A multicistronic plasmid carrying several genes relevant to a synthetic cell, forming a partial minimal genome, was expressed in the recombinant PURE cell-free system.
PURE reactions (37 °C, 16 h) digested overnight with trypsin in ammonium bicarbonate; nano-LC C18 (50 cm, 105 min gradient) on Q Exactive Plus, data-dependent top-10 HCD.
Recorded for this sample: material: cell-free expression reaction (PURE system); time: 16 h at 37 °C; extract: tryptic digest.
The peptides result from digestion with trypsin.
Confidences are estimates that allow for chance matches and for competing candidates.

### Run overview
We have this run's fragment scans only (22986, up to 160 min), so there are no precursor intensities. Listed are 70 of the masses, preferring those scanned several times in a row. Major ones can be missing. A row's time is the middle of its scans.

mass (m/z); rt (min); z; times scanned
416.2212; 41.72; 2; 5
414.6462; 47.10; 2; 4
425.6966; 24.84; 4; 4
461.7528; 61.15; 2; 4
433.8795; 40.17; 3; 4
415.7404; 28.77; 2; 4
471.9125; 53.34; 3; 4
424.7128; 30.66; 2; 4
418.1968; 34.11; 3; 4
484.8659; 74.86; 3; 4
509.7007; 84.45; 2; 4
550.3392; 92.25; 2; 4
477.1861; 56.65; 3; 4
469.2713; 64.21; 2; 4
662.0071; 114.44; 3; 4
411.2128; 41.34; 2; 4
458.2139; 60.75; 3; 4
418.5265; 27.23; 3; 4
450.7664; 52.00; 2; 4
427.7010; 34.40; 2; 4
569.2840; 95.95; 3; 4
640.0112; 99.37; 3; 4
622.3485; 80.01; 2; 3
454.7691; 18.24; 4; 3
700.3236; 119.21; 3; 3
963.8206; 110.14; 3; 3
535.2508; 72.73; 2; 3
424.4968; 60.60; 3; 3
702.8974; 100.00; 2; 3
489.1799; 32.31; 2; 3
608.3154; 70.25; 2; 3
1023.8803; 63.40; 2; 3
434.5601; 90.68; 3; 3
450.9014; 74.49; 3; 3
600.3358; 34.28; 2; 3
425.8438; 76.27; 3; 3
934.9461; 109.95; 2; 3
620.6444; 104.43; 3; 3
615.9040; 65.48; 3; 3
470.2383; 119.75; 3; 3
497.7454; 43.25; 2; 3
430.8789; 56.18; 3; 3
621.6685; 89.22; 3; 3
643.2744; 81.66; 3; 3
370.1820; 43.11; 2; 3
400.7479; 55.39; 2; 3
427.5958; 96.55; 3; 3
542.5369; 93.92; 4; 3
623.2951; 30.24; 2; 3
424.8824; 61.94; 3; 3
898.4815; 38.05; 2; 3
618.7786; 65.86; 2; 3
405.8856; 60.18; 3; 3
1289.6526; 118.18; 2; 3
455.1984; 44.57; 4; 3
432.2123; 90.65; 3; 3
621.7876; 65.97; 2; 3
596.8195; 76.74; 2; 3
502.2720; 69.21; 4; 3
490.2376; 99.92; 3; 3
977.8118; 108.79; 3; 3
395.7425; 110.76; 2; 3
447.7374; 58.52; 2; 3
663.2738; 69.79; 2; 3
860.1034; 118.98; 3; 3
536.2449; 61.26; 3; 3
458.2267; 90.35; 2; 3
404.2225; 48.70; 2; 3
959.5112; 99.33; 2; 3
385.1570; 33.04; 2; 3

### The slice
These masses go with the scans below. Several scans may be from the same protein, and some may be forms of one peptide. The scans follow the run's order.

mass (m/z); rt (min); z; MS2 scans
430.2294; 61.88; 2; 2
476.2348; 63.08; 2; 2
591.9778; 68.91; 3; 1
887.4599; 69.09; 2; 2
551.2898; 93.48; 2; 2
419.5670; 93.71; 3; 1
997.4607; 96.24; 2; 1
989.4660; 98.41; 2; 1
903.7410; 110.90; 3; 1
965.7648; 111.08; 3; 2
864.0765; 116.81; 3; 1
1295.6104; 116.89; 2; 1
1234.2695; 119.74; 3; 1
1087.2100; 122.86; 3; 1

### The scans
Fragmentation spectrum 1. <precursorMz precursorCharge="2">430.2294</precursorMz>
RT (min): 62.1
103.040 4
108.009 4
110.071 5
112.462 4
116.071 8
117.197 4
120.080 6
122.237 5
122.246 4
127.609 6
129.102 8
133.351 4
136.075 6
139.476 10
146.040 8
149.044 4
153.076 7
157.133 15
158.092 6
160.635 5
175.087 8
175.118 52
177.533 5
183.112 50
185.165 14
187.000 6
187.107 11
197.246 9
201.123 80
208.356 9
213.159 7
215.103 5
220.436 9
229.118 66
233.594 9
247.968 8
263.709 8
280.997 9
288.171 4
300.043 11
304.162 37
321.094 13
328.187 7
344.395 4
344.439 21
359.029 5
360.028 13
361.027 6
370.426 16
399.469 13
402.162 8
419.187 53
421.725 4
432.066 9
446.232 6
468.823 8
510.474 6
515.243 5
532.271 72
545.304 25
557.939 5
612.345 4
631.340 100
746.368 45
Proposed sequence: LDVLDER
Estimated probability: 99%
Source protein: Asparagine--tRNA ligase (asnS, P0A8M0, Escherichia coli)
Fragment annotation:
103.040 4 (unknown)
108.009 4 (unknown)
110.071 5 (unknown)
112.462 4 (unknown)
116.071 8 (unknown)
117.197 4 (unknown)
120.080 6 (unknown)
122.237 5 (unknown)
122.246 4 (unknown)
127.609 6 (unknown)
129.102 8 (unknown)
133.351 4 (unknown)
136.075 6 (unknown)
139.476 10 (unknown)
146.040 8 (unknown)
149.044 4 (unknown)
153.076 7 (unknown)
157.133 15 (unknown)
158.092 6 (y1-NH3)
160.635 5 (unknown)
175.087 8 (unknown)
175.118 52 (y1)
177.533 5 (unknown)
183.112 50 (unknown)
185.165 14 (internal VL-CO)
187.000 6 (unknown)
187.107 11 (internal DV-CO)
197.246 9 (unknown)
201.123 80 (a2)
208.356 9 (unknown)
213.159 7 (internal VL)
215.103 5 (internal DV)
220.436 9 (unknown)
229.118 66 (b2)
233.594 9 (unknown)
247.968 8 (unknown)
263.709 8 (unknown)
280.997 9 (unknown)
288.171 4 (unknown)
300.043 11 (unknown)
304.162 37 (y2)
321.094 13 (unknown)
328.187 7 (b3)
344.395 4 (unknown)
344.439 21 (unknown)
359.029 5 (unknown)
360.028 13 (unknown)
361.027 6 (unknown)
370.426 16 (unknown)
399.469 13 (unknown)
402.162 8 (y3-NH3)
419.187 53 (y3)
421.725 4 (unknown)
432.066 9 (unknown)
446.232 6 (unknown)
468.823 8 (unknown)
510.474 6 (unknown)
515.243 5 (y4-NH3)
532.271 72 (y4)
545.304 25 (unknown)
557.939 5 (unknown)
612.345 4 (unknown)
631.340 100 (y5)
746.368 45 (y6)

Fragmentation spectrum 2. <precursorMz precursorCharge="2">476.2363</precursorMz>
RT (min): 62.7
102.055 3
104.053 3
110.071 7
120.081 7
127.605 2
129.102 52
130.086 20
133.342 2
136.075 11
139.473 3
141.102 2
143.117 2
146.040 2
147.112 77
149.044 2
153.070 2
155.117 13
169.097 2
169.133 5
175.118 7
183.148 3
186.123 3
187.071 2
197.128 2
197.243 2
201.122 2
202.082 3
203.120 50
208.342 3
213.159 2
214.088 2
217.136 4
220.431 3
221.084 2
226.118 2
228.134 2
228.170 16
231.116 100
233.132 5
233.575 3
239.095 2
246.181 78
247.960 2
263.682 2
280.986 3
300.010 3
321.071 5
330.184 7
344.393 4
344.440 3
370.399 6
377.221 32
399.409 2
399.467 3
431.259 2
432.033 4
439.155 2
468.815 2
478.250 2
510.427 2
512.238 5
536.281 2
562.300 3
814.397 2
Proposed sequence: M(+15.99)LEMGLNK
Estimated probability: 80%
Alternatives: MLEM(+15.99)GLNK, 10%
The peaks do not settle the modification site.
Source protein: Asparagine--tRNA ligase (asnS, P0A8M0, Escherichia coli)
Fragment annotation (first sequence):
102.055 3 (immonium E)
104.053 3 (immonium M)
110.071 7 (unknown)
120.081 7 (unknown)
127.605 2 (unknown)
129.102 52 (y1-H2O)
130.086 20 (y1-NH3)
133.342 2 (unknown)
136.075 11 (unknown)
139.473 3 (unknown)
141.102 2 (unknown)
143.117 2 (unknown)
146.040 2 (unknown)
147.112 77 (y1)
149.044 2 (unknown)
153.070 2 (unknown)
155.117 13 (unknown)
169.097 2 (unknown)
169.133 5 (unknown)
175.118 7 (unknown)
183.148 3 (unknown)
186.123 3 (unknown)
187.071 2 (unknown)
197.128 2 (b2-CH4SO)
197.243 2 (unknown)
201.122 2 (unknown)
202.082 3 (unknown)
203.120 50 (unknown)
208.342 3 (unknown)
213.159 2 (unknown)
214.088 2 (unknown)
217.136 4 (unknown)
220.431 3 (unknown)
221.084 2 (unknown)
226.118 2 (unknown)
228.134 2 (unknown)
228.170 16 (unknown)
231.116 100 (unknown)
233.132 5 (a2)
233.575 3 (unknown)
239.095 2 (unknown)
246.181 78 (unknown)
247.960 2 (unknown)
263.682 2 (unknown)
280.986 3 (unknown)
300.010 3 (unknown)
321.071 5 (unknown)
330.184 7 (unknown)
344.393 4 (unknown)
344.440 3 (unknown)
370.399 6 (unknown)
377.221 32 (unknown)
399.409 2 (unknown)
399.467 3 (unknown)
431.259 2 (y4)
432.033 4 (unknown)
439.155 2 (unknown)
468.815 2 (unknown)
478.250 2 (unknown)
510.427 2 (unknown)
512.238 5 (unknown)
536.281 2 (unknown)
562.300 3 (y5)
814.397 2 (unknown)

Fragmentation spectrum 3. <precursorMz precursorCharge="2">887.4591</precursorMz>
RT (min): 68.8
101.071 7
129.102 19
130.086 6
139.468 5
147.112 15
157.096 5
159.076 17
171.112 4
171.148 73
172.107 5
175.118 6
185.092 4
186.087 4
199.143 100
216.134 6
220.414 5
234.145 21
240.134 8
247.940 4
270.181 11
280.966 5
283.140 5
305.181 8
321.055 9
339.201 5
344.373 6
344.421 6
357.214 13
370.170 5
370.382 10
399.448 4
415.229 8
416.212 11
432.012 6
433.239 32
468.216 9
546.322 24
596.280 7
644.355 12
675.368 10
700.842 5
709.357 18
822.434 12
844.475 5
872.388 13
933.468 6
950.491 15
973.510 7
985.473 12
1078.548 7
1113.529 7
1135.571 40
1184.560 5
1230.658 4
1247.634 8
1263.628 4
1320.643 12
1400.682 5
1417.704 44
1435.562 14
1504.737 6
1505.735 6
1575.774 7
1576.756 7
Proposed sequence: VVASPGQGQQFEIQASK
Estimated probability: 99%
Source protein: Asparagine--tRNA ligase (asnS, P0A8M0, Escherichia coli)
Fragment annotation:
101.071 7 (immonium Q)
129.102 19 (y1-H2O)
130.086 6 (y1-NH3)
139.468 5 (unknown)
147.112 15 (y1)
157.096 5 (internal SP-CO)
159.076 17 (internal AS)
171.112 4 (internal VA)
171.148 73 (a2)
172.107 5 (unknown)
175.118 6 (unknown)
185.092 4 (internal SP)
186.087 4 (internal GQ)
199.143 100 (b2)
216.134 6 (y2-H2O)
220.414 5 (unknown)
234.145 21 (y2)
240.134 8 (unknown)
247.940 4 (unknown)
270.181 11 (b3)
280.966 5 (unknown)
283.140 5 (internal PGQ)
305.181 8 (y3)
321.055 9 (unknown)
339.201 5 (b4-H2O)
344.373 6 (unknown)
344.421 6 (unknown)
357.214 13 (b4)
370.170 5 (internal SPGQ)
370.382 10 (unknown)
399.448 4 (unknown)
415.229 8 (y4-H2O)
416.212 11 (y4-NH3)
432.012 6 (unknown)
433.239 32 (y4)
468.216 9 (internal PGQGQ)
546.322 24 (y5)
596.280 7 (internal PGQGQQ)
644.355 12 (unknown)
675.368 10 (y6)
700.842 5 (y13-NH3^2+)
709.357 18 (y13^2+)
822.434 12 (y7)
844.475 5 (unknown)
872.388 13 (unknown)
933.468 6 (y8-NH3)
950.491 15 (y8)
973.510 7 (unknown)
985.473 12 (unknown)
1078.548 7 (y9)
1113.529 7 (unknown)
1135.571 40 (y10)
1184.560 5 (unknown)
1230.658 4 (unknown)
1247.634 8 (unknown)
1263.628 4 (y11)
1320.643 12 (y12)
1400.682 5 (y13-NH3)
1417.704 44 (y13)
1435.562 14 (unknown)
1504.737 6 (y14)
1505.735 6 (y14 13C)
1575.774 7 (y15)
1576.756 7 (unknown)

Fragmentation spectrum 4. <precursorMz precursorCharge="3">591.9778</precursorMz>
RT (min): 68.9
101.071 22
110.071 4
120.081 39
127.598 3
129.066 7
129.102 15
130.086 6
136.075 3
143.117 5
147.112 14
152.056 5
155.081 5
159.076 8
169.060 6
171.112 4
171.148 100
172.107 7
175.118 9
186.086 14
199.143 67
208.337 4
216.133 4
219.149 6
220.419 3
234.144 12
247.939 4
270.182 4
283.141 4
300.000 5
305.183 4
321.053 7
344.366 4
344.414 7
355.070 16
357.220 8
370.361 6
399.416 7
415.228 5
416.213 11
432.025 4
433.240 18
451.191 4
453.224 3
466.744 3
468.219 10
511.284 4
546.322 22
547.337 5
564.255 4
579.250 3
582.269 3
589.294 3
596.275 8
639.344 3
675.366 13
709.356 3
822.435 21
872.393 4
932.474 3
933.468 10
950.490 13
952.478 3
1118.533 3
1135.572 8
Same neutral mass as scan 3, in a different charge state and at about the same time. The peaks in common include scan 3's y3, y4, y5, y6, y7, y8, y10 and y13^2+.
Proposed sequence: VVASPGQGQQFEIQASK
Estimated probability: 99%
Source protein: Asparagine--tRNA ligase (asnS, P0A8M0, Escherichia coli)
Fragment annotation:
101.071 22 (immonium Q)
110.071 4 (unknown)
120.081 39 (immonium F)
127.598 3 (unknown)
129.066 7 (unknown)
129.102 15 (y1-H2O)
130.086 6 (y1-NH3)
136.075 3 (unknown)
143.117 5 (internal VA-CO)
147.112 14 (y1)
152.056 5 (unknown)
155.081 5 (internal PG)
159.076 8 (internal AS)
169.060 6 (unknown)
171.112 4 (internal VA)
171.148 100 (a2)
172.107 7 (unknown)
175.118 9 (unknown)
186.086 14 (internal GQ)
199.143 67 (b2)
208.337 4 (unknown)
216.133 4 (y2-H2O)
219.149 6 (unknown)
220.419 3 (unknown)
234.144 12 (y2)
247.939 4 (unknown)
270.182 4 (b3)
283.141 4 (internal PGQ)
300.000 5 (unknown)
305.183 4 (y3)
321.053 7 (unknown)
344.366 4 (unknown)
344.414 7 (unknown)
355.070 16 (unknown)
357.220 8 (unknown)
370.361 6 (unknown)
399.416 7 (unknown)
415.228 5 (y4-H2O)
416.213 11 (y4-NH3)
432.025 4 (unknown)
433.240 18 (y4)
451.191 4 (unknown)
453.224 3 (unknown)
466.744 3 (y8-H2O^2+)
468.219 10 (internal PGQGQ)
511.284 4 (b6)
546.322 22 (y5)
547.337 5 (unknown)
564.255 4 (unknown)
579.250 3 (unknown)
582.269 3 (unknown)
589.294 3 (unknown)
596.275 8 (internal PGQGQQ)
639.344 3 (b7)
675.366 13 (y6)
709.356 3 (y13^2+)
822.435 21 (y7)
872.393 4 (unknown)
932.474 3 (y8-H2O)
933.468 10 (y8-NH3)
950.490 13 (y8)
952.478 3 (b10)
1118.533 3 (y10-NH3)
1135.572 8 (y10)

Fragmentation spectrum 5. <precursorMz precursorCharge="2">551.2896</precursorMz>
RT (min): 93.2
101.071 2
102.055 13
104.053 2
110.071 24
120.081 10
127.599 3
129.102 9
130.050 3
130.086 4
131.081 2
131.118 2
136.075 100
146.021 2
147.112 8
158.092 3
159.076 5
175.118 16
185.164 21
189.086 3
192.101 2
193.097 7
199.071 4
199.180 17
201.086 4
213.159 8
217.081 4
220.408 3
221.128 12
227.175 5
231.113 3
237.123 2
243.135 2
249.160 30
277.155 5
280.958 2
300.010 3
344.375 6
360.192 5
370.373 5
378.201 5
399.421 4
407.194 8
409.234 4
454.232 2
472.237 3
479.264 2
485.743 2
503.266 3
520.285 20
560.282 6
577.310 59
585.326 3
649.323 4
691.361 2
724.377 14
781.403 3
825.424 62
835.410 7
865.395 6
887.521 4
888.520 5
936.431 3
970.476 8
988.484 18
Proposed sequence: IYTFGPTFR
Estimated probability: 99%
Source protein: Asparagine--tRNA ligase (asnS, P0A8M0, Escherichia coli)
Fragment annotation:
101.071 2 (unknown)
102.055 13 (unknown)
104.053 2 (unknown)
110.071 24 (unknown)
120.081 10 (immonium F)
127.599 3 (unknown)
129.102 9 (unknown)
130.050 3 (unknown)
130.086 4 (unknown)
131.081 2 (unknown)
131.118 2 (unknown)
136.075 100 (immonium Y)
146.021 2 (unknown)
147.112 8 (unknown)
158.092 3 (y1-NH3)
159.076 5 (unknown)
175.118 16 (y1)
185.164 21 (unknown)
189.086 3 (unknown)
192.101 2 (unknown)
193.097 7 (unknown)
199.071 4 (unknown)
199.180 17 (unknown)
201.086 4 (unknown)
213.159 8 (unknown)
217.081 4 (unknown)
220.408 3 (unknown)
221.128 12 (unknown)
227.175 5 (unknown)
231.113 3 (unknown)
237.123 2 (unknown)
243.135 2 (unknown)
249.160 30 (a2)
277.155 5 (b2)
280.958 2 (unknown)
300.010 3 (unknown)
344.375 6 (unknown)
360.192 5 (b3-H2O)
370.373 5 (unknown)
378.201 5 (b3)
399.421 4 (unknown)
407.194 8 (unknown)
409.234 4 (unknown)
454.232 2 (unknown)
472.237 3 (unknown)
479.264 2 (unknown)
485.743 2 (y8-H2O^2+)
503.266 3 (y4-NH3)
520.285 20 (y4)
560.282 6 (y5-NH3)
577.310 59 (y5)
585.326 3 (unknown)
649.323 4 (unknown)
691.361 2 (unknown)
724.377 14 (y6)
781.403 3 (unknown)
825.424 62 (y7)
835.410 7 (unknown)
865.395 6 (unknown)
887.521 4 (unknown)
888.520 5 (unknown)
936.431 3 (unknown)
970.476 8 (y8-H2O)
988.484 18 (y8)

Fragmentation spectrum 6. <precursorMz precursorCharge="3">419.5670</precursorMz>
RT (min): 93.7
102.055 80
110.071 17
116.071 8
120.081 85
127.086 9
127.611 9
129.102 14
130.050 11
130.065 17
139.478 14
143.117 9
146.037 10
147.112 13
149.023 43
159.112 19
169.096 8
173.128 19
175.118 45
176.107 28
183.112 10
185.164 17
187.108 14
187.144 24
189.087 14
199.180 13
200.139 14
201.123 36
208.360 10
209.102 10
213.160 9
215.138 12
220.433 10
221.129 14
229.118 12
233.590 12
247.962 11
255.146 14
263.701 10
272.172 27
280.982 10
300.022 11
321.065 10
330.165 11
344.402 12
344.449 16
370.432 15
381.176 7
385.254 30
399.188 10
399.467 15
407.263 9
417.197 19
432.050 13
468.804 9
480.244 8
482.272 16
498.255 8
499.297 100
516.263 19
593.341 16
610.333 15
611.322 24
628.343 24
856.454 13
Proposed sequence: VSTLDLENLPR
Estimated probability: 99%
Source protein: Asparagine--tRNA ligase (asnS, P0A8M0, Escherichia coli)
Fragment annotation:
102.055 80 (immonium E)
110.071 17 (unknown)
116.071 8 (unknown)
120.081 85 (unknown)
127.086 9 (unknown)
127.611 9 (unknown)
129.102 14 (unknown)
130.050 11 (unknown)
130.065 17 (unknown)
139.478 14 (unknown)
143.117 9 (unknown)
146.037 10 (unknown)
147.112 13 (unknown)
149.023 43 (unknown)
159.112 19 (a2)
169.096 8 (b2-H2O)
173.128 19 (unknown)
175.118 45 (y1)
176.107 28 (unknown)
183.112 10 (unknown)
185.164 17 (unknown)
187.108 14 (b2)
187.144 24 (unknown)
189.087 14 (unknown)
199.180 13 (unknown)
200.139 14 (unknown)
201.123 36 (unknown)
208.360 10 (unknown)
209.102 10 (unknown)
213.160 9 (unknown)
215.138 12 (unknown)
220.433 10 (unknown)
221.129 14 (unknown)
229.118 12 (unknown)
233.590 12 (unknown)
247.962 11 (unknown)
255.146 14 (y2-NH3)
263.701 10 (unknown)
272.172 27 (y2)
280.982 10 (unknown)
300.022 11 (unknown)
321.065 10 (unknown)
330.165 11 (internal TLD)
344.402 12 (unknown)
344.449 16 (unknown)
370.432 15 (unknown)
381.176 7 (unknown)
385.254 30 (y3)
399.188 10 (unknown)
399.467 15 (unknown)
407.263 9 (unknown)
417.197 19 (internal STLD)
432.050 13 (unknown)
468.804 9 (unknown)
480.244 8 (unknown)
482.272 16 (y4-NH3)
498.255 8 (b5-H2O)
499.297 100 (y4)
516.263 19 (b5)
593.341 16 (unknown)
610.333 15 (y5-H2O)
611.322 24 (y5-NH3)
628.343 24 (y5)
856.454 13 (y7)

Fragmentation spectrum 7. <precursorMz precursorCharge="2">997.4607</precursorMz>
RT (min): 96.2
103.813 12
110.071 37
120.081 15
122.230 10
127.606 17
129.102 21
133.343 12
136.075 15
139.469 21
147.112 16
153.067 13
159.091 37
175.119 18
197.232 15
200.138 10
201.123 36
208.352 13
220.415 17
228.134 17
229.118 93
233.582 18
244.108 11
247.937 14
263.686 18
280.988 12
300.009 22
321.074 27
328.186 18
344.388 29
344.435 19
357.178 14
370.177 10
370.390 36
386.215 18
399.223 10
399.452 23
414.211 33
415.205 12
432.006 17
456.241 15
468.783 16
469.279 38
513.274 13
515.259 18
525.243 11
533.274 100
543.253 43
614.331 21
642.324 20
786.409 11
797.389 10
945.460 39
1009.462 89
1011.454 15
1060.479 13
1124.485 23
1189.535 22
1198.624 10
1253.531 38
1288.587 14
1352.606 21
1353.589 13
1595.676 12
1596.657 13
Proposed sequence: VEVAGWVEDPDTYPM(+15.99)AAK
Estimated probability: 99%
Source protein: Asparagine--tRNA ligase (asnS, P0A8M0, Escherichia coli)
Fragment annotation:
103.813 12 (unknown)
110.071 37 (unknown)
120.081 15 (unknown)
122.230 10 (unknown)
127.606 17 (unknown)
129.102 21 (y1-H2O)
133.343 12 (unknown)
136.075 15 (immonium Y)
139.469 21 (unknown)
147.112 16 (y1)
153.067 13 (unknown)
159.091 37 (immonium W)
175.119 18 (unknown)
197.232 15 (unknown)
200.138 10 (y2-H2O)
201.123 36 (a2)
208.352 13 (unknown)
220.415 17 (unknown)
228.134 17 (internal VAG)
229.118 93 (b2)
233.582 18 (unknown)
244.108 11 (unknown)
247.937 14 (unknown)
263.686 18 (unknown)
280.988 12 (unknown)
300.009 22 (unknown)
321.074 27 (unknown)
328.186 18 (b3)
344.388 29 (unknown)
344.435 19 (unknown)
357.178 14 (internal EVAG)
370.177 10 (unknown)
370.390 36 (unknown)
386.215 18 (unknown)
399.223 10 (b4)
399.452 23 (unknown)
414.211 33 (internal VAGW)
415.205 12 (unknown)
432.006 17 (unknown)
456.241 15 (b5)
468.783 16 (unknown)
469.279 38 (y5-CH4SO)
513.274 13 (unknown)
515.259 18 (unknown)
525.243 11 (unknown)
533.274 100 (y5)
543.253 43 (unknown)
614.331 21 (a6)
642.324 20 (b6)
786.409 11 (unknown)
797.389 10 (y7)
945.460 39 (y9-CH4SO)
1009.462 89 (y9)
1011.454 15 (unknown)
1060.479 13 (unknown)
1124.485 23 (y10)
1189.535 22 (y11-CH4SO)
1198.624 10 (unknown)
1253.531 38 (y11)
1288.587 14 (unknown)
1352.606 21 (y12)
1353.589 13 (unknown)
1595.676 12 (unknown)
1596.657 13 (unknown)

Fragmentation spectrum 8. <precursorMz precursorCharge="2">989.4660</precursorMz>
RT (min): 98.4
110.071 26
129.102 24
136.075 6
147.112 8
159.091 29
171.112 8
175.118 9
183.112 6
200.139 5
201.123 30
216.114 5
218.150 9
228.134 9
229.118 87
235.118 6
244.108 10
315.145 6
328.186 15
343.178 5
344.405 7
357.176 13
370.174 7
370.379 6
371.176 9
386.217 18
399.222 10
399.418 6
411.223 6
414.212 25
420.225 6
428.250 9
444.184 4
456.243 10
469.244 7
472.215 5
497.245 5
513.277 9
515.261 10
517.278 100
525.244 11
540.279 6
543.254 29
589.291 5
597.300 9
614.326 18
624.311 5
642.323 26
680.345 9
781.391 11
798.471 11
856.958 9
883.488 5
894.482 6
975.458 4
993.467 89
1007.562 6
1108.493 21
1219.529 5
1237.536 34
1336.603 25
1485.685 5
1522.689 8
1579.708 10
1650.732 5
Compared with scan 7, the neutral mass is about 15.99 Da lighter. Shared peaks include that scan's b2, b3, b4, b5, b6 and y1. Moved by the same mass: that scan's y5 to 517.278, y7 to 781.391, y9 to 993.467, y10 to 1108.493, y11 to 1237.536.
Proposed sequence: VEVAGWVEDPDTYPMAAK
Estimated probability: 99%
Source protein: Asparagine--tRNA ligase (asnS, P0A8M0, Escherichia coli)
Fragment annotation:
110.071 26 (unknown)
129.102 24 (y1-H2O)
136.075 6 (immonium Y)
147.112 8 (y1)
159.091 29 (immonium W)
171.112 8 (internal VA)
175.118 9 (unknown)
183.112 6 (unknown)
200.139 5 (y2-H2O)
201.123 30 (a2)
216.114 5 (internal GW-CO)
218.150 9 (y2)
228.134 9 (internal VAG)
229.118 87 (b2)
235.118 6 (unknown)
244.108 10 (internal GW)
315.145 6 (internal AGW)
328.186 15 (b3)
343.178 5 (internal GWV)
344.405 7 (unknown)
357.176 13 (internal EVAG)
370.174 7 (unknown)
370.379 6 (unknown)
371.176 9 (internal PMAA)
386.217 18 (unknown)
399.222 10 (b4)
399.418 6 (unknown)
411.223 6 (unknown)
414.212 25 (internal VAGW)
420.225 6 (y4)
428.250 9 (a5)
444.184 4 (unknown)
456.243 10 (b5)
469.244 7 (unknown)
472.215 5 (internal GWVE)
497.245 5 (unknown)
513.277 9 (unknown)
515.261 10 (unknown)
517.278 100 (y5)
525.244 11 (unknown)
540.279 6 (unknown)
543.254 29 (unknown)
589.291 5 (unknown)
597.300 9 (unknown)
614.326 18 (a6)
624.311 5 (b6-H2O)
642.323 26 (b6)
680.345 9 (y6)
781.391 11 (y7)
798.471 11 (unknown)
856.958 9 (unknown)
883.488 5 (unknown)
894.482 6 (unknown)
975.458 4 (y9-H2O)
993.467 89 (y9)
1007.562 6 (unknown)
1108.493 21 (y10)
1219.529 5 (y11-H2O)
1237.536 34 (y11)
1336.603 25 (y12)
1485.685 5 (unknown)
1522.689 8 (y13)
1579.708 10 (y14)
1650.732 5 (y15)

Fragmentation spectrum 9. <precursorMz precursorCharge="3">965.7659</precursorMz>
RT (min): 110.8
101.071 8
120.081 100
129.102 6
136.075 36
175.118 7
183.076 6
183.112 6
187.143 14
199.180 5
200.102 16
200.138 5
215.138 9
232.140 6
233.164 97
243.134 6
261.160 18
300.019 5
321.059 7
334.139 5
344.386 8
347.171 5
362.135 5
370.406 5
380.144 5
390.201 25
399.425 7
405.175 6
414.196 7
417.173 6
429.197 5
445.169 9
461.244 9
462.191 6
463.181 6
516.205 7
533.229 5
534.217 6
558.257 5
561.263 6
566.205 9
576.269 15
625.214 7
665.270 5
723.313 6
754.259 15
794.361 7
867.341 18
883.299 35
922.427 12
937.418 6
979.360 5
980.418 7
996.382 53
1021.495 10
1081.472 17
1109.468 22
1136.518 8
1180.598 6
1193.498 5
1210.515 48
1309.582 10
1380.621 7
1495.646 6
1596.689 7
Proposed sequence: FIEADFAQVDYTDAVTILENC(+305.07)GR
Estimated probability: 90%
Source protein: Asparagine--tRNA ligase (asnS, P0A8M0, Escherichia coli)
Fragment annotation:
101.071 8 (immonium Q)
120.081 100 (immonium F)
129.102 6 (unknown)
136.075 36 (immonium Y)
175.118 7 (y1)
183.076 6 (unknown)
183.112 6 (unknown)
187.143 14 (internal TI-CO)
199.180 5 (unknown)
200.102 16 (internal AQ)
200.138 5 (unknown)
215.138 9 (internal TI)
232.140 6 (y2)
233.164 97 (a2)
243.134 6 (internal IE)
261.160 18 (b2)
300.019 5 (unknown)
321.059 7 (unknown)
334.139 5 (internal ADF)
344.386 8 (unknown)
347.171 5 (internal FAQ)
362.135 5 (internal DYT-H2O)
370.406 5 (unknown)
380.144 5 (internal DYT)
390.201 25 (b3)
399.425 7 (unknown)
405.175 6 (internal ADFA)
414.196 7 (internal AQVD)
417.173 6 (unknown)
429.197 5 (internal IEAD)
445.169 9 (unknown)
461.244 9 (unknown)
462.191 6 (unknown)
463.181 6 (internal EADF)
516.205 7 (unknown)
533.229 5 (unknown)
534.217 6 (unknown)
558.257 5 (b5-H2O)
561.263 6 (unknown)
566.205 9 (unknown)
576.269 15 (b5)
625.214 7 (unknown)
665.270 5 (unknown)
723.313 6 (unknown)
754.259 15 (y4)
794.361 7 (b7)
867.341 18 (unknown)
883.299 35 (y5)
922.427 12 (b8)
937.418 6 (unknown)
979.360 5 (y6-NH3)
980.418 7 (unknown)
996.382 53 (y6)
1021.495 10 (b9)
1081.472 17 (unknown)
1109.468 22 (y7)
1136.518 8 (b10)
1180.598 6 (unknown)
1193.498 5 (y8-NH3)
1210.515 48 (y8)
1309.582 10 (y9)
1380.621 7 (y10)
1495.646 6 (y11)
1596.689 7 (y12)

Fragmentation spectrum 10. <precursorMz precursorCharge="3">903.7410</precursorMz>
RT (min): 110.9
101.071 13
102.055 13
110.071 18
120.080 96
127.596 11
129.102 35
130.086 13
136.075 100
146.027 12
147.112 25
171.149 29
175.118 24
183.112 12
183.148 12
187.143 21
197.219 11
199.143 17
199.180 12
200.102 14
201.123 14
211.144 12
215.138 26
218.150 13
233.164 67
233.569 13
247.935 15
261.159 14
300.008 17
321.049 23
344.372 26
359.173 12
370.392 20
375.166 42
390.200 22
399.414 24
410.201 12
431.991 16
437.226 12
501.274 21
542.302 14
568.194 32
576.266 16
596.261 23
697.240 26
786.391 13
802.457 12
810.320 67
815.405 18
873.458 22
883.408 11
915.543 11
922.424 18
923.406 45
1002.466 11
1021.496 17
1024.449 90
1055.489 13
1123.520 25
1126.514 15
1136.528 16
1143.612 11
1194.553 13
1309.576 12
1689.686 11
Relative to scan 9, the neutral mass is about 186.07 Da lighter. Shared peaks include scan 9's b2, b3, b5, b8, b9, b10 and y1. Shifted by that mass: scan 9's y4 to 568.194, y5 to 697.240, y6 to 810.320, y7 to 923.406, y8 to 1024.449.
Proposed sequence: FIEADFAQVDYTDAVTILENC(+119.00)GR
Estimated probability: 85%
Alternatives: something else, 15%
Source protein: Asparagine--tRNA ligase (asnS, P0A8M0, Escherichia coli)
Fragment annotation:
101.071 13 (immonium Q)
102.055 13 (immonium E)
110.071 18 (unknown)
120.080 96 (immonium F)
127.596 11 (unknown)
129.102 35 (unknown)
130.086 13 (unknown)
136.075 100 (immonium Y)
146.027 12 (unknown)
147.112 25 (unknown)
171.149 29 (unknown)
175.118 24 (y1)
183.112 12 (internal VT-H2O)
183.148 12 (unknown)
187.143 21 (internal TI-CO)
197.219 11 (unknown)
199.143 17 (unknown)
199.180 12 (unknown)
200.102 14 (internal AQ)
201.123 14 (internal VT)
211.144 12 (unknown)
215.138 26 (internal TI)
218.150 13 (unknown)
233.164 67 (a2)
233.569 13 (unknown)
247.935 15 (unknown)
261.159 14 (b2)
300.008 17 (unknown)
321.049 23 (unknown)
344.372 26 (unknown)
359.173 12 (unknown)
370.392 20 (unknown)
375.166 42 (unknown)
390.200 22 (b3)
399.414 24 (unknown)
410.201 12 (unknown)
431.991 16 (unknown)
437.226 12 (unknown)
501.274 21 (unknown)
542.302 14 (unknown)
568.194 32 (y4)
576.266 16 (b5)
596.261 23 (unknown)
697.240 26 (y5)
786.391 13 (unknown)
802.457 12 (unknown)
810.320 67 (y6)
815.405 18 (unknown)
873.458 22 (unknown)
883.408 11 (unknown)
915.543 11 (unknown)
922.424 18 (b8)
923.406 45 (y7)
1002.466 11 (unknown)
1021.496 17 (b9)
1024.449 90 (y8)
1055.489 13 (unknown)
1123.520 25 (y9)
1126.514 15 (unknown)
1136.528 16 (b10)
1143.612 11 (unknown)
1194.553 13 (y10)
1309.576 12 (y11)
1689.686 11 (unknown)

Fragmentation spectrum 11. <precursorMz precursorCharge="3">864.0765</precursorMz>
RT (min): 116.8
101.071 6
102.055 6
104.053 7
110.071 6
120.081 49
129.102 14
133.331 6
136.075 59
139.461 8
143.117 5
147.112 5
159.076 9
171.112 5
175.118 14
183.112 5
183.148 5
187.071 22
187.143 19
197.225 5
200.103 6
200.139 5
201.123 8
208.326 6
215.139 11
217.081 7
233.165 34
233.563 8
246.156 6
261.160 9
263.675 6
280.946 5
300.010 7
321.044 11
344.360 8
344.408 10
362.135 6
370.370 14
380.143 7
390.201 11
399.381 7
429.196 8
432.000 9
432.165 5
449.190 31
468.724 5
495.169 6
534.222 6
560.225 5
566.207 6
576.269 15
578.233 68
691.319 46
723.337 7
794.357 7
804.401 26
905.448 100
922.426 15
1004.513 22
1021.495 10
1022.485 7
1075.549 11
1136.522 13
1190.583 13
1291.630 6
Against scan 10, this peptide measures about 118.99 Da lighter. The peaks in common include scan 10's b2, b3, b5, b8, b9, b10 and y1. Shifted by that mass: that scan's y4 to 449.190, y5 to 578.233, y6 to 691.319, y7 to 804.401, y8 to 905.448.
Proposed sequence: FIEADFAQVDYTDAVTILENCGR
Estimated probability: 99%
Source protein: Asparagine--tRNA ligase (asnS, P0A8M0, Escherichia coli)
Fragment annotation:
101.071 6 (immonium Q)
102.055 6 (immonium E)
104.053 7 (unknown)
110.071 6 (unknown)
120.081 49 (immonium F)
129.102 14 (unknown)
133.331 6 (unknown)
136.075 59 (immonium Y)
139.461 8 (unknown)
143.117 5 (internal AV-CO)
147.112 5 (unknown)
159.076 9 (internal AD-CO)
171.112 5 (internal AV)
175.118 14 (y1)
183.112 5 (internal VT-H2O)
183.148 5 (unknown)
187.071 22 (internal AD)
187.143 19 (internal TI-CO)
197.225 5 (unknown)
200.103 6 (internal AQ)
200.139 5 (unknown)
201.123 8 (internal VT)
208.326 6 (unknown)
215.139 11 (internal TI)
217.081 7 (internal TD)
233.165 34 (a2)
233.563 8 (unknown)
246.156 6 (unknown)
261.160 9 (b2)
263.675 6 (unknown)
280.946 5 (unknown)
300.010 7 (unknown)
321.044 11 (unknown)
344.360 8 (unknown)
344.408 10 (unknown)
362.135 6 (internal DYT-H2O)
370.370 14 (unknown)
380.143 7 (internal DYT)
390.201 11 (b3)
399.381 7 (unknown)
429.196 8 (internal IEAD)
432.000 9 (unknown)
432.165 5 (y4-NH3)
449.190 31 (y4)
468.724 5 (unknown)
495.169 6 (internal DYTD)
534.222 6 (unknown)
560.225 5 (y5-H2O)
566.207 6 (unknown)
576.269 15 (b5)
578.233 68 (y5)
691.319 46 (y6)
723.337 7 (b6)
794.357 7 (b7)
804.401 26 (y7)
905.448 100 (y8)
922.426 15 (b8)
1004.513 22 (y9)
1021.495 10 (b9)
1022.485 7 (unknown)
1075.549 11 (y10)
1136.522 13 (b10)
1190.583 13 (y11)
1291.630 6 (y12)

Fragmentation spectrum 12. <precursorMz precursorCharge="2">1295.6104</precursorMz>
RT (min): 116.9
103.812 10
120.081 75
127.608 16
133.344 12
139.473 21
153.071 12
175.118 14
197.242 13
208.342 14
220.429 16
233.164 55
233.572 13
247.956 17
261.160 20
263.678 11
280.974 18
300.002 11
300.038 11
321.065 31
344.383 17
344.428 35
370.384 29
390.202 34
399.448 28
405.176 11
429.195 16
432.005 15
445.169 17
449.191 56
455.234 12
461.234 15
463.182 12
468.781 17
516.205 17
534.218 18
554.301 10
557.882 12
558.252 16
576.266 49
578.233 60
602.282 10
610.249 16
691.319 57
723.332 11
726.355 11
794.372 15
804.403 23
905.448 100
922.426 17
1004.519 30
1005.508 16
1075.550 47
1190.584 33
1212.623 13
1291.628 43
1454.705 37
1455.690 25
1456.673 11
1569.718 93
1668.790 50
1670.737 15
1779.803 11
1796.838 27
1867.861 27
The same neutral mass as scan 11, at another charge and at about the same time. The peaks in common include that scan's y5, y6, y7, y8, y9, y10, y11 and y12.
Proposed sequence: FIEADFAQVDYTDAVTILENCGR
Estimated probability: 99%
Source protein: Asparagine--tRNA ligase (asnS, P0A8M0, Escherichia coli)
Fragment annotation:
103.812 10 (unknown)
120.081 75 (immonium F)
127.608 16 (unknown)
133.344 12 (unknown)
139.473 21 (unknown)
153.071 12 (unknown)
175.118 14 (y1)
197.242 13 (unknown)
208.342 14 (unknown)
220.429 16 (unknown)
233.164 55 (a2)
233.572 13 (unknown)
247.956 17 (unknown)
261.160 20 (b2)
263.678 11 (unknown)
280.974 18 (unknown)
300.002 11 (unknown)
300.038 11 (unknown)
321.065 31 (unknown)
344.383 17 (unknown)
344.428 35 (unknown)
370.384 29 (unknown)
390.202 34 (b3)
399.448 28 (unknown)
405.176 11 (internal ADFA)
429.195 16 (internal IEAD)
432.005 15 (unknown)
445.169 17 (unknown)
449.191 56 (y4)
455.234 12 (unknown)
461.234 15 (b4)
463.182 12 (internal EADF)
468.781 17 (unknown)
516.205 17 (unknown)
534.218 18 (unknown)
554.301 10 (unknown)
557.882 12 (unknown)
558.252 16 (b5-H2O)
576.266 49 (b5)
578.233 60 (y5)
602.282 10 (unknown)
610.249 16 (unknown)
691.319 57 (y6)
723.332 11 (b6)
726.355 11 (unknown)
794.372 15 (b7)
804.403 23 (y7)
905.448 100 (y8)
922.426 17 (b8)
1004.519 30 (y9)
1005.508 16 (unknown)
1075.550 47 (y10)
1190.584 33 (y11)
1212.623 13 (unknown)
1291.628 43 (y12)
1454.705 37 (y13)
1455.690 25 (unknown)
1456.673 11 (unknown)
1569.718 93 (y14)
1668.790 50 (y15)
1670.737 15 (unknown)
1779.803 11 (y16-NH3)
1796.838 27 (y16)
1867.861 27 (y17)

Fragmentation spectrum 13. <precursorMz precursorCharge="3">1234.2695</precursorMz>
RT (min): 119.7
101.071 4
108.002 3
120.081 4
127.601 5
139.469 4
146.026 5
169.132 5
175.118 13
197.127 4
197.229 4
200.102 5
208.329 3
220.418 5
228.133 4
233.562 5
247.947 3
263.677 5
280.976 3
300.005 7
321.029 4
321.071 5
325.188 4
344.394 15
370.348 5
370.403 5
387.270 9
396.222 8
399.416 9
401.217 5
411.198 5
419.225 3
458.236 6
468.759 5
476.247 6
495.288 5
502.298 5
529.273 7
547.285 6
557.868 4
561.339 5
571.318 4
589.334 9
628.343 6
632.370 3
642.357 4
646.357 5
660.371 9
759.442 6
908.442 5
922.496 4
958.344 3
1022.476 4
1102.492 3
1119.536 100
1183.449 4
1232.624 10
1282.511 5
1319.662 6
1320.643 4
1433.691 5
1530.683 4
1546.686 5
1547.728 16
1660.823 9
Proposed sequence: AGISFLAVYDGSCFDPVQAVINNSLPNYNEDVLR
Estimated probability: 99%
Source protein: Asparagine--tRNA ligase (asnS, P0A8M0, Escherichia coli)
Fragment annotation:
101.071 4 (a2)
108.002 3 (unknown)
120.081 4 (immonium F)
127.601 5 (unknown)
139.469 4 (unknown)
146.026 5 (unknown)
169.132 5 (internal PV-CO)
175.118 13 (y1)
197.127 4 (internal PV)
197.229 4 (unknown)
200.102 5 (internal QA)
208.329 3 (unknown)
220.418 5 (unknown)
228.133 4 (internal VQ)
233.562 5 (unknown)
247.947 3 (unknown)
263.677 5 (unknown)
280.976 3 (unknown)
300.005 7 (unknown)
321.029 4 (unknown)
321.071 5 (unknown)
325.188 4 (internal PVQ)
344.394 15 (unknown)
370.348 5 (unknown)
370.403 5 (unknown)
387.270 9 (y3)
396.222 8 (internal PVQA)
399.416 9 (unknown)
401.217 5 (unknown)
411.198 5 (unknown)
419.225 3 (internal SFLA)
458.236 6 (b5-H2O)
468.759 5 (unknown)
476.247 6 (b5)
495.288 5 (internal PVQAV)
502.298 5 (y4)
529.273 7 (unknown)
547.285 6 (unknown)
557.868 4 (unknown)
561.339 5 (a6)
571.318 4 (b6-H2O)
589.334 9 (b6)
628.343 6 (unknown)
632.370 3 (a7)
642.357 4 (b7-H2O)
646.357 5 (unknown)
660.371 9 (b7)
759.442 6 (b8)
908.442 5 (y7)
922.496 4 (b9)
958.344 3 (unknown)
1022.476 4 (y8)
1102.492 3 (unknown)
1119.536 100 (y9)
1183.449 4 (unknown)
1232.624 10 (y10)
1282.511 5 (unknown)
1319.662 6 (y11)
1320.643 4 (unknown)
1433.691 5 (y12)
1530.683 4 (unknown)
1546.686 5 (b15)
1547.728 16 (y13)
1660.823 9 (y14)

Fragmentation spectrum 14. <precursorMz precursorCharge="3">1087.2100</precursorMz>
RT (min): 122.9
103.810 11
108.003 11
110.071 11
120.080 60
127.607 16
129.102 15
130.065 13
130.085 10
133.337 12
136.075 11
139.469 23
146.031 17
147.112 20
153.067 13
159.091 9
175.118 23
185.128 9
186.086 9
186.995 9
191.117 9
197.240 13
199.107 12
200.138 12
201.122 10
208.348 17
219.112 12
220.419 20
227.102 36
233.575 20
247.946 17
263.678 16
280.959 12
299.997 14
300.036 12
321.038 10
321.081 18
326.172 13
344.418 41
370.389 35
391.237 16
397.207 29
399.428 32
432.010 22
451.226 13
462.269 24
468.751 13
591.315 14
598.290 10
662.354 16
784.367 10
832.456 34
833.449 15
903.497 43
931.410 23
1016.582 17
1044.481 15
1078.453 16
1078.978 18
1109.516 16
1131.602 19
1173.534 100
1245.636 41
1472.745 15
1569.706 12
Proposed sequence: HLAEFWM(+15.99)LEPEVAFANLNDIAGLAEAMLK
Estimated probability: 99%
Source protein: Asparagine--tRNA ligase (asnS, P0A8M0, Escherichia coli)
Fragment annotation:
103.810 11 (unknown)
108.003 11 (unknown)
110.071 11 (immonium H)
120.080 60 (immonium F)
127.607 16 (unknown)
129.102 15 (y1-H2O)
130.065 13 (unknown)
130.085 10 (y1-NH3)
133.337 12 (unknown)
136.075 11 (unknown)
139.469 23 (unknown)
146.031 17 (unknown)
147.112 20 (y1)
153.067 13 (unknown)
159.091 9 (immonium W)
175.118 23 (unknown)
185.128 9 (internal LA)
186.086 9 (internal AN)
186.995 9 (unknown)
191.117 9 (internal AF-CO)
197.240 13 (unknown)
199.107 12 (internal EP-CO)
200.138 12 (unknown)
201.122 10 (unknown)
208.348 17 (unknown)
219.112 12 (internal AF)
220.419 20 (unknown)
227.102 36 (internal EP)
233.575 20 (unknown)
247.946 17 (unknown)
263.678 16 (unknown)
280.959 12 (unknown)
299.997 14 (unknown)
300.036 12 (unknown)
321.038 10 (unknown)
321.081 18 (unknown)
326.172 13 (internal PEV)
344.418 41 (unknown)
370.389 35 (unknown)
391.237 16 (y3)
397.207 29 (internal PEVA)
399.428 32 (unknown)
432.010 22 (unknown)
451.226 13 (b4)
462.269 24 (y4)
468.751 13 (unknown)
591.315 14 (y5)
598.290 10 (b5)
662.354 16 (y6)
784.367 10 (b6)
832.456 34 (y8)
833.449 15 (unknown)
903.497 43 (y9)
931.410 23 (b7)
1016.582 17 (y10)
1044.481 15 (b8)
1078.453 16 (unknown)
1078.978 18 (unknown)
1109.516 16 (unknown)
1131.602 19 (y11)
1173.534 100 (b9)
1245.636 41 (y12)
1472.745 15 (unknown)
1569.706 12 (unknown)

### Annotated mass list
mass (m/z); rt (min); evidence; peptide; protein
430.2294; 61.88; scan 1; LDVLDER; asnS
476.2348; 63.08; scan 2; M(+15.99)LEMGLNK (site uncertain); asnS
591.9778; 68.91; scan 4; VVASPGQGQQFEIQASK; asnS
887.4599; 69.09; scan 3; VVASPGQGQQFEIQASK; asnS
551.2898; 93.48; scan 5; IYTFGPTFR; asnS
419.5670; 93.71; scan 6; VSTLDLENLPR; asnS
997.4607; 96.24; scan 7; VEVAGWVEDPDTYPM(+15.99)AAK; asnS
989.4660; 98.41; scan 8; VEVAGWVEDPDTYPMAAK; asnS
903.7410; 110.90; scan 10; FIEADFAQVDYTDAVTILENC(+119.00)GR; asnS
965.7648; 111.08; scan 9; FIEADFAQVDYTDAVTILENC(+305.07)GR; asnS
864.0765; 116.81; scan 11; FIEADFAQVDYTDAVTILENCGR; asnS
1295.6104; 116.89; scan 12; FIEADFAQVDYTDAVTILENCGR; asnS
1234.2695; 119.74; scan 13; AGISFLAVYDGSCFDPVQAVINNSLPNYNEDVLR; asnS
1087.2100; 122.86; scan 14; HLAEFWM(+15.99)LEPEVAFANLNDIAGLAEAMLK; asnS

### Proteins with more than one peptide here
- Scans 1, 2, 3, 4, 5, 6, 7, 8, 9, 10, 11, 12, 13 and 14: 9 peptides of Asparagine--tRNA ligase (asnS, P0A8M0, Escherichia coli). These scans cover residues 34-67, 80-114, 179-189, 226-234, 243-271, 303-325 and 400-414 of its 466 residues.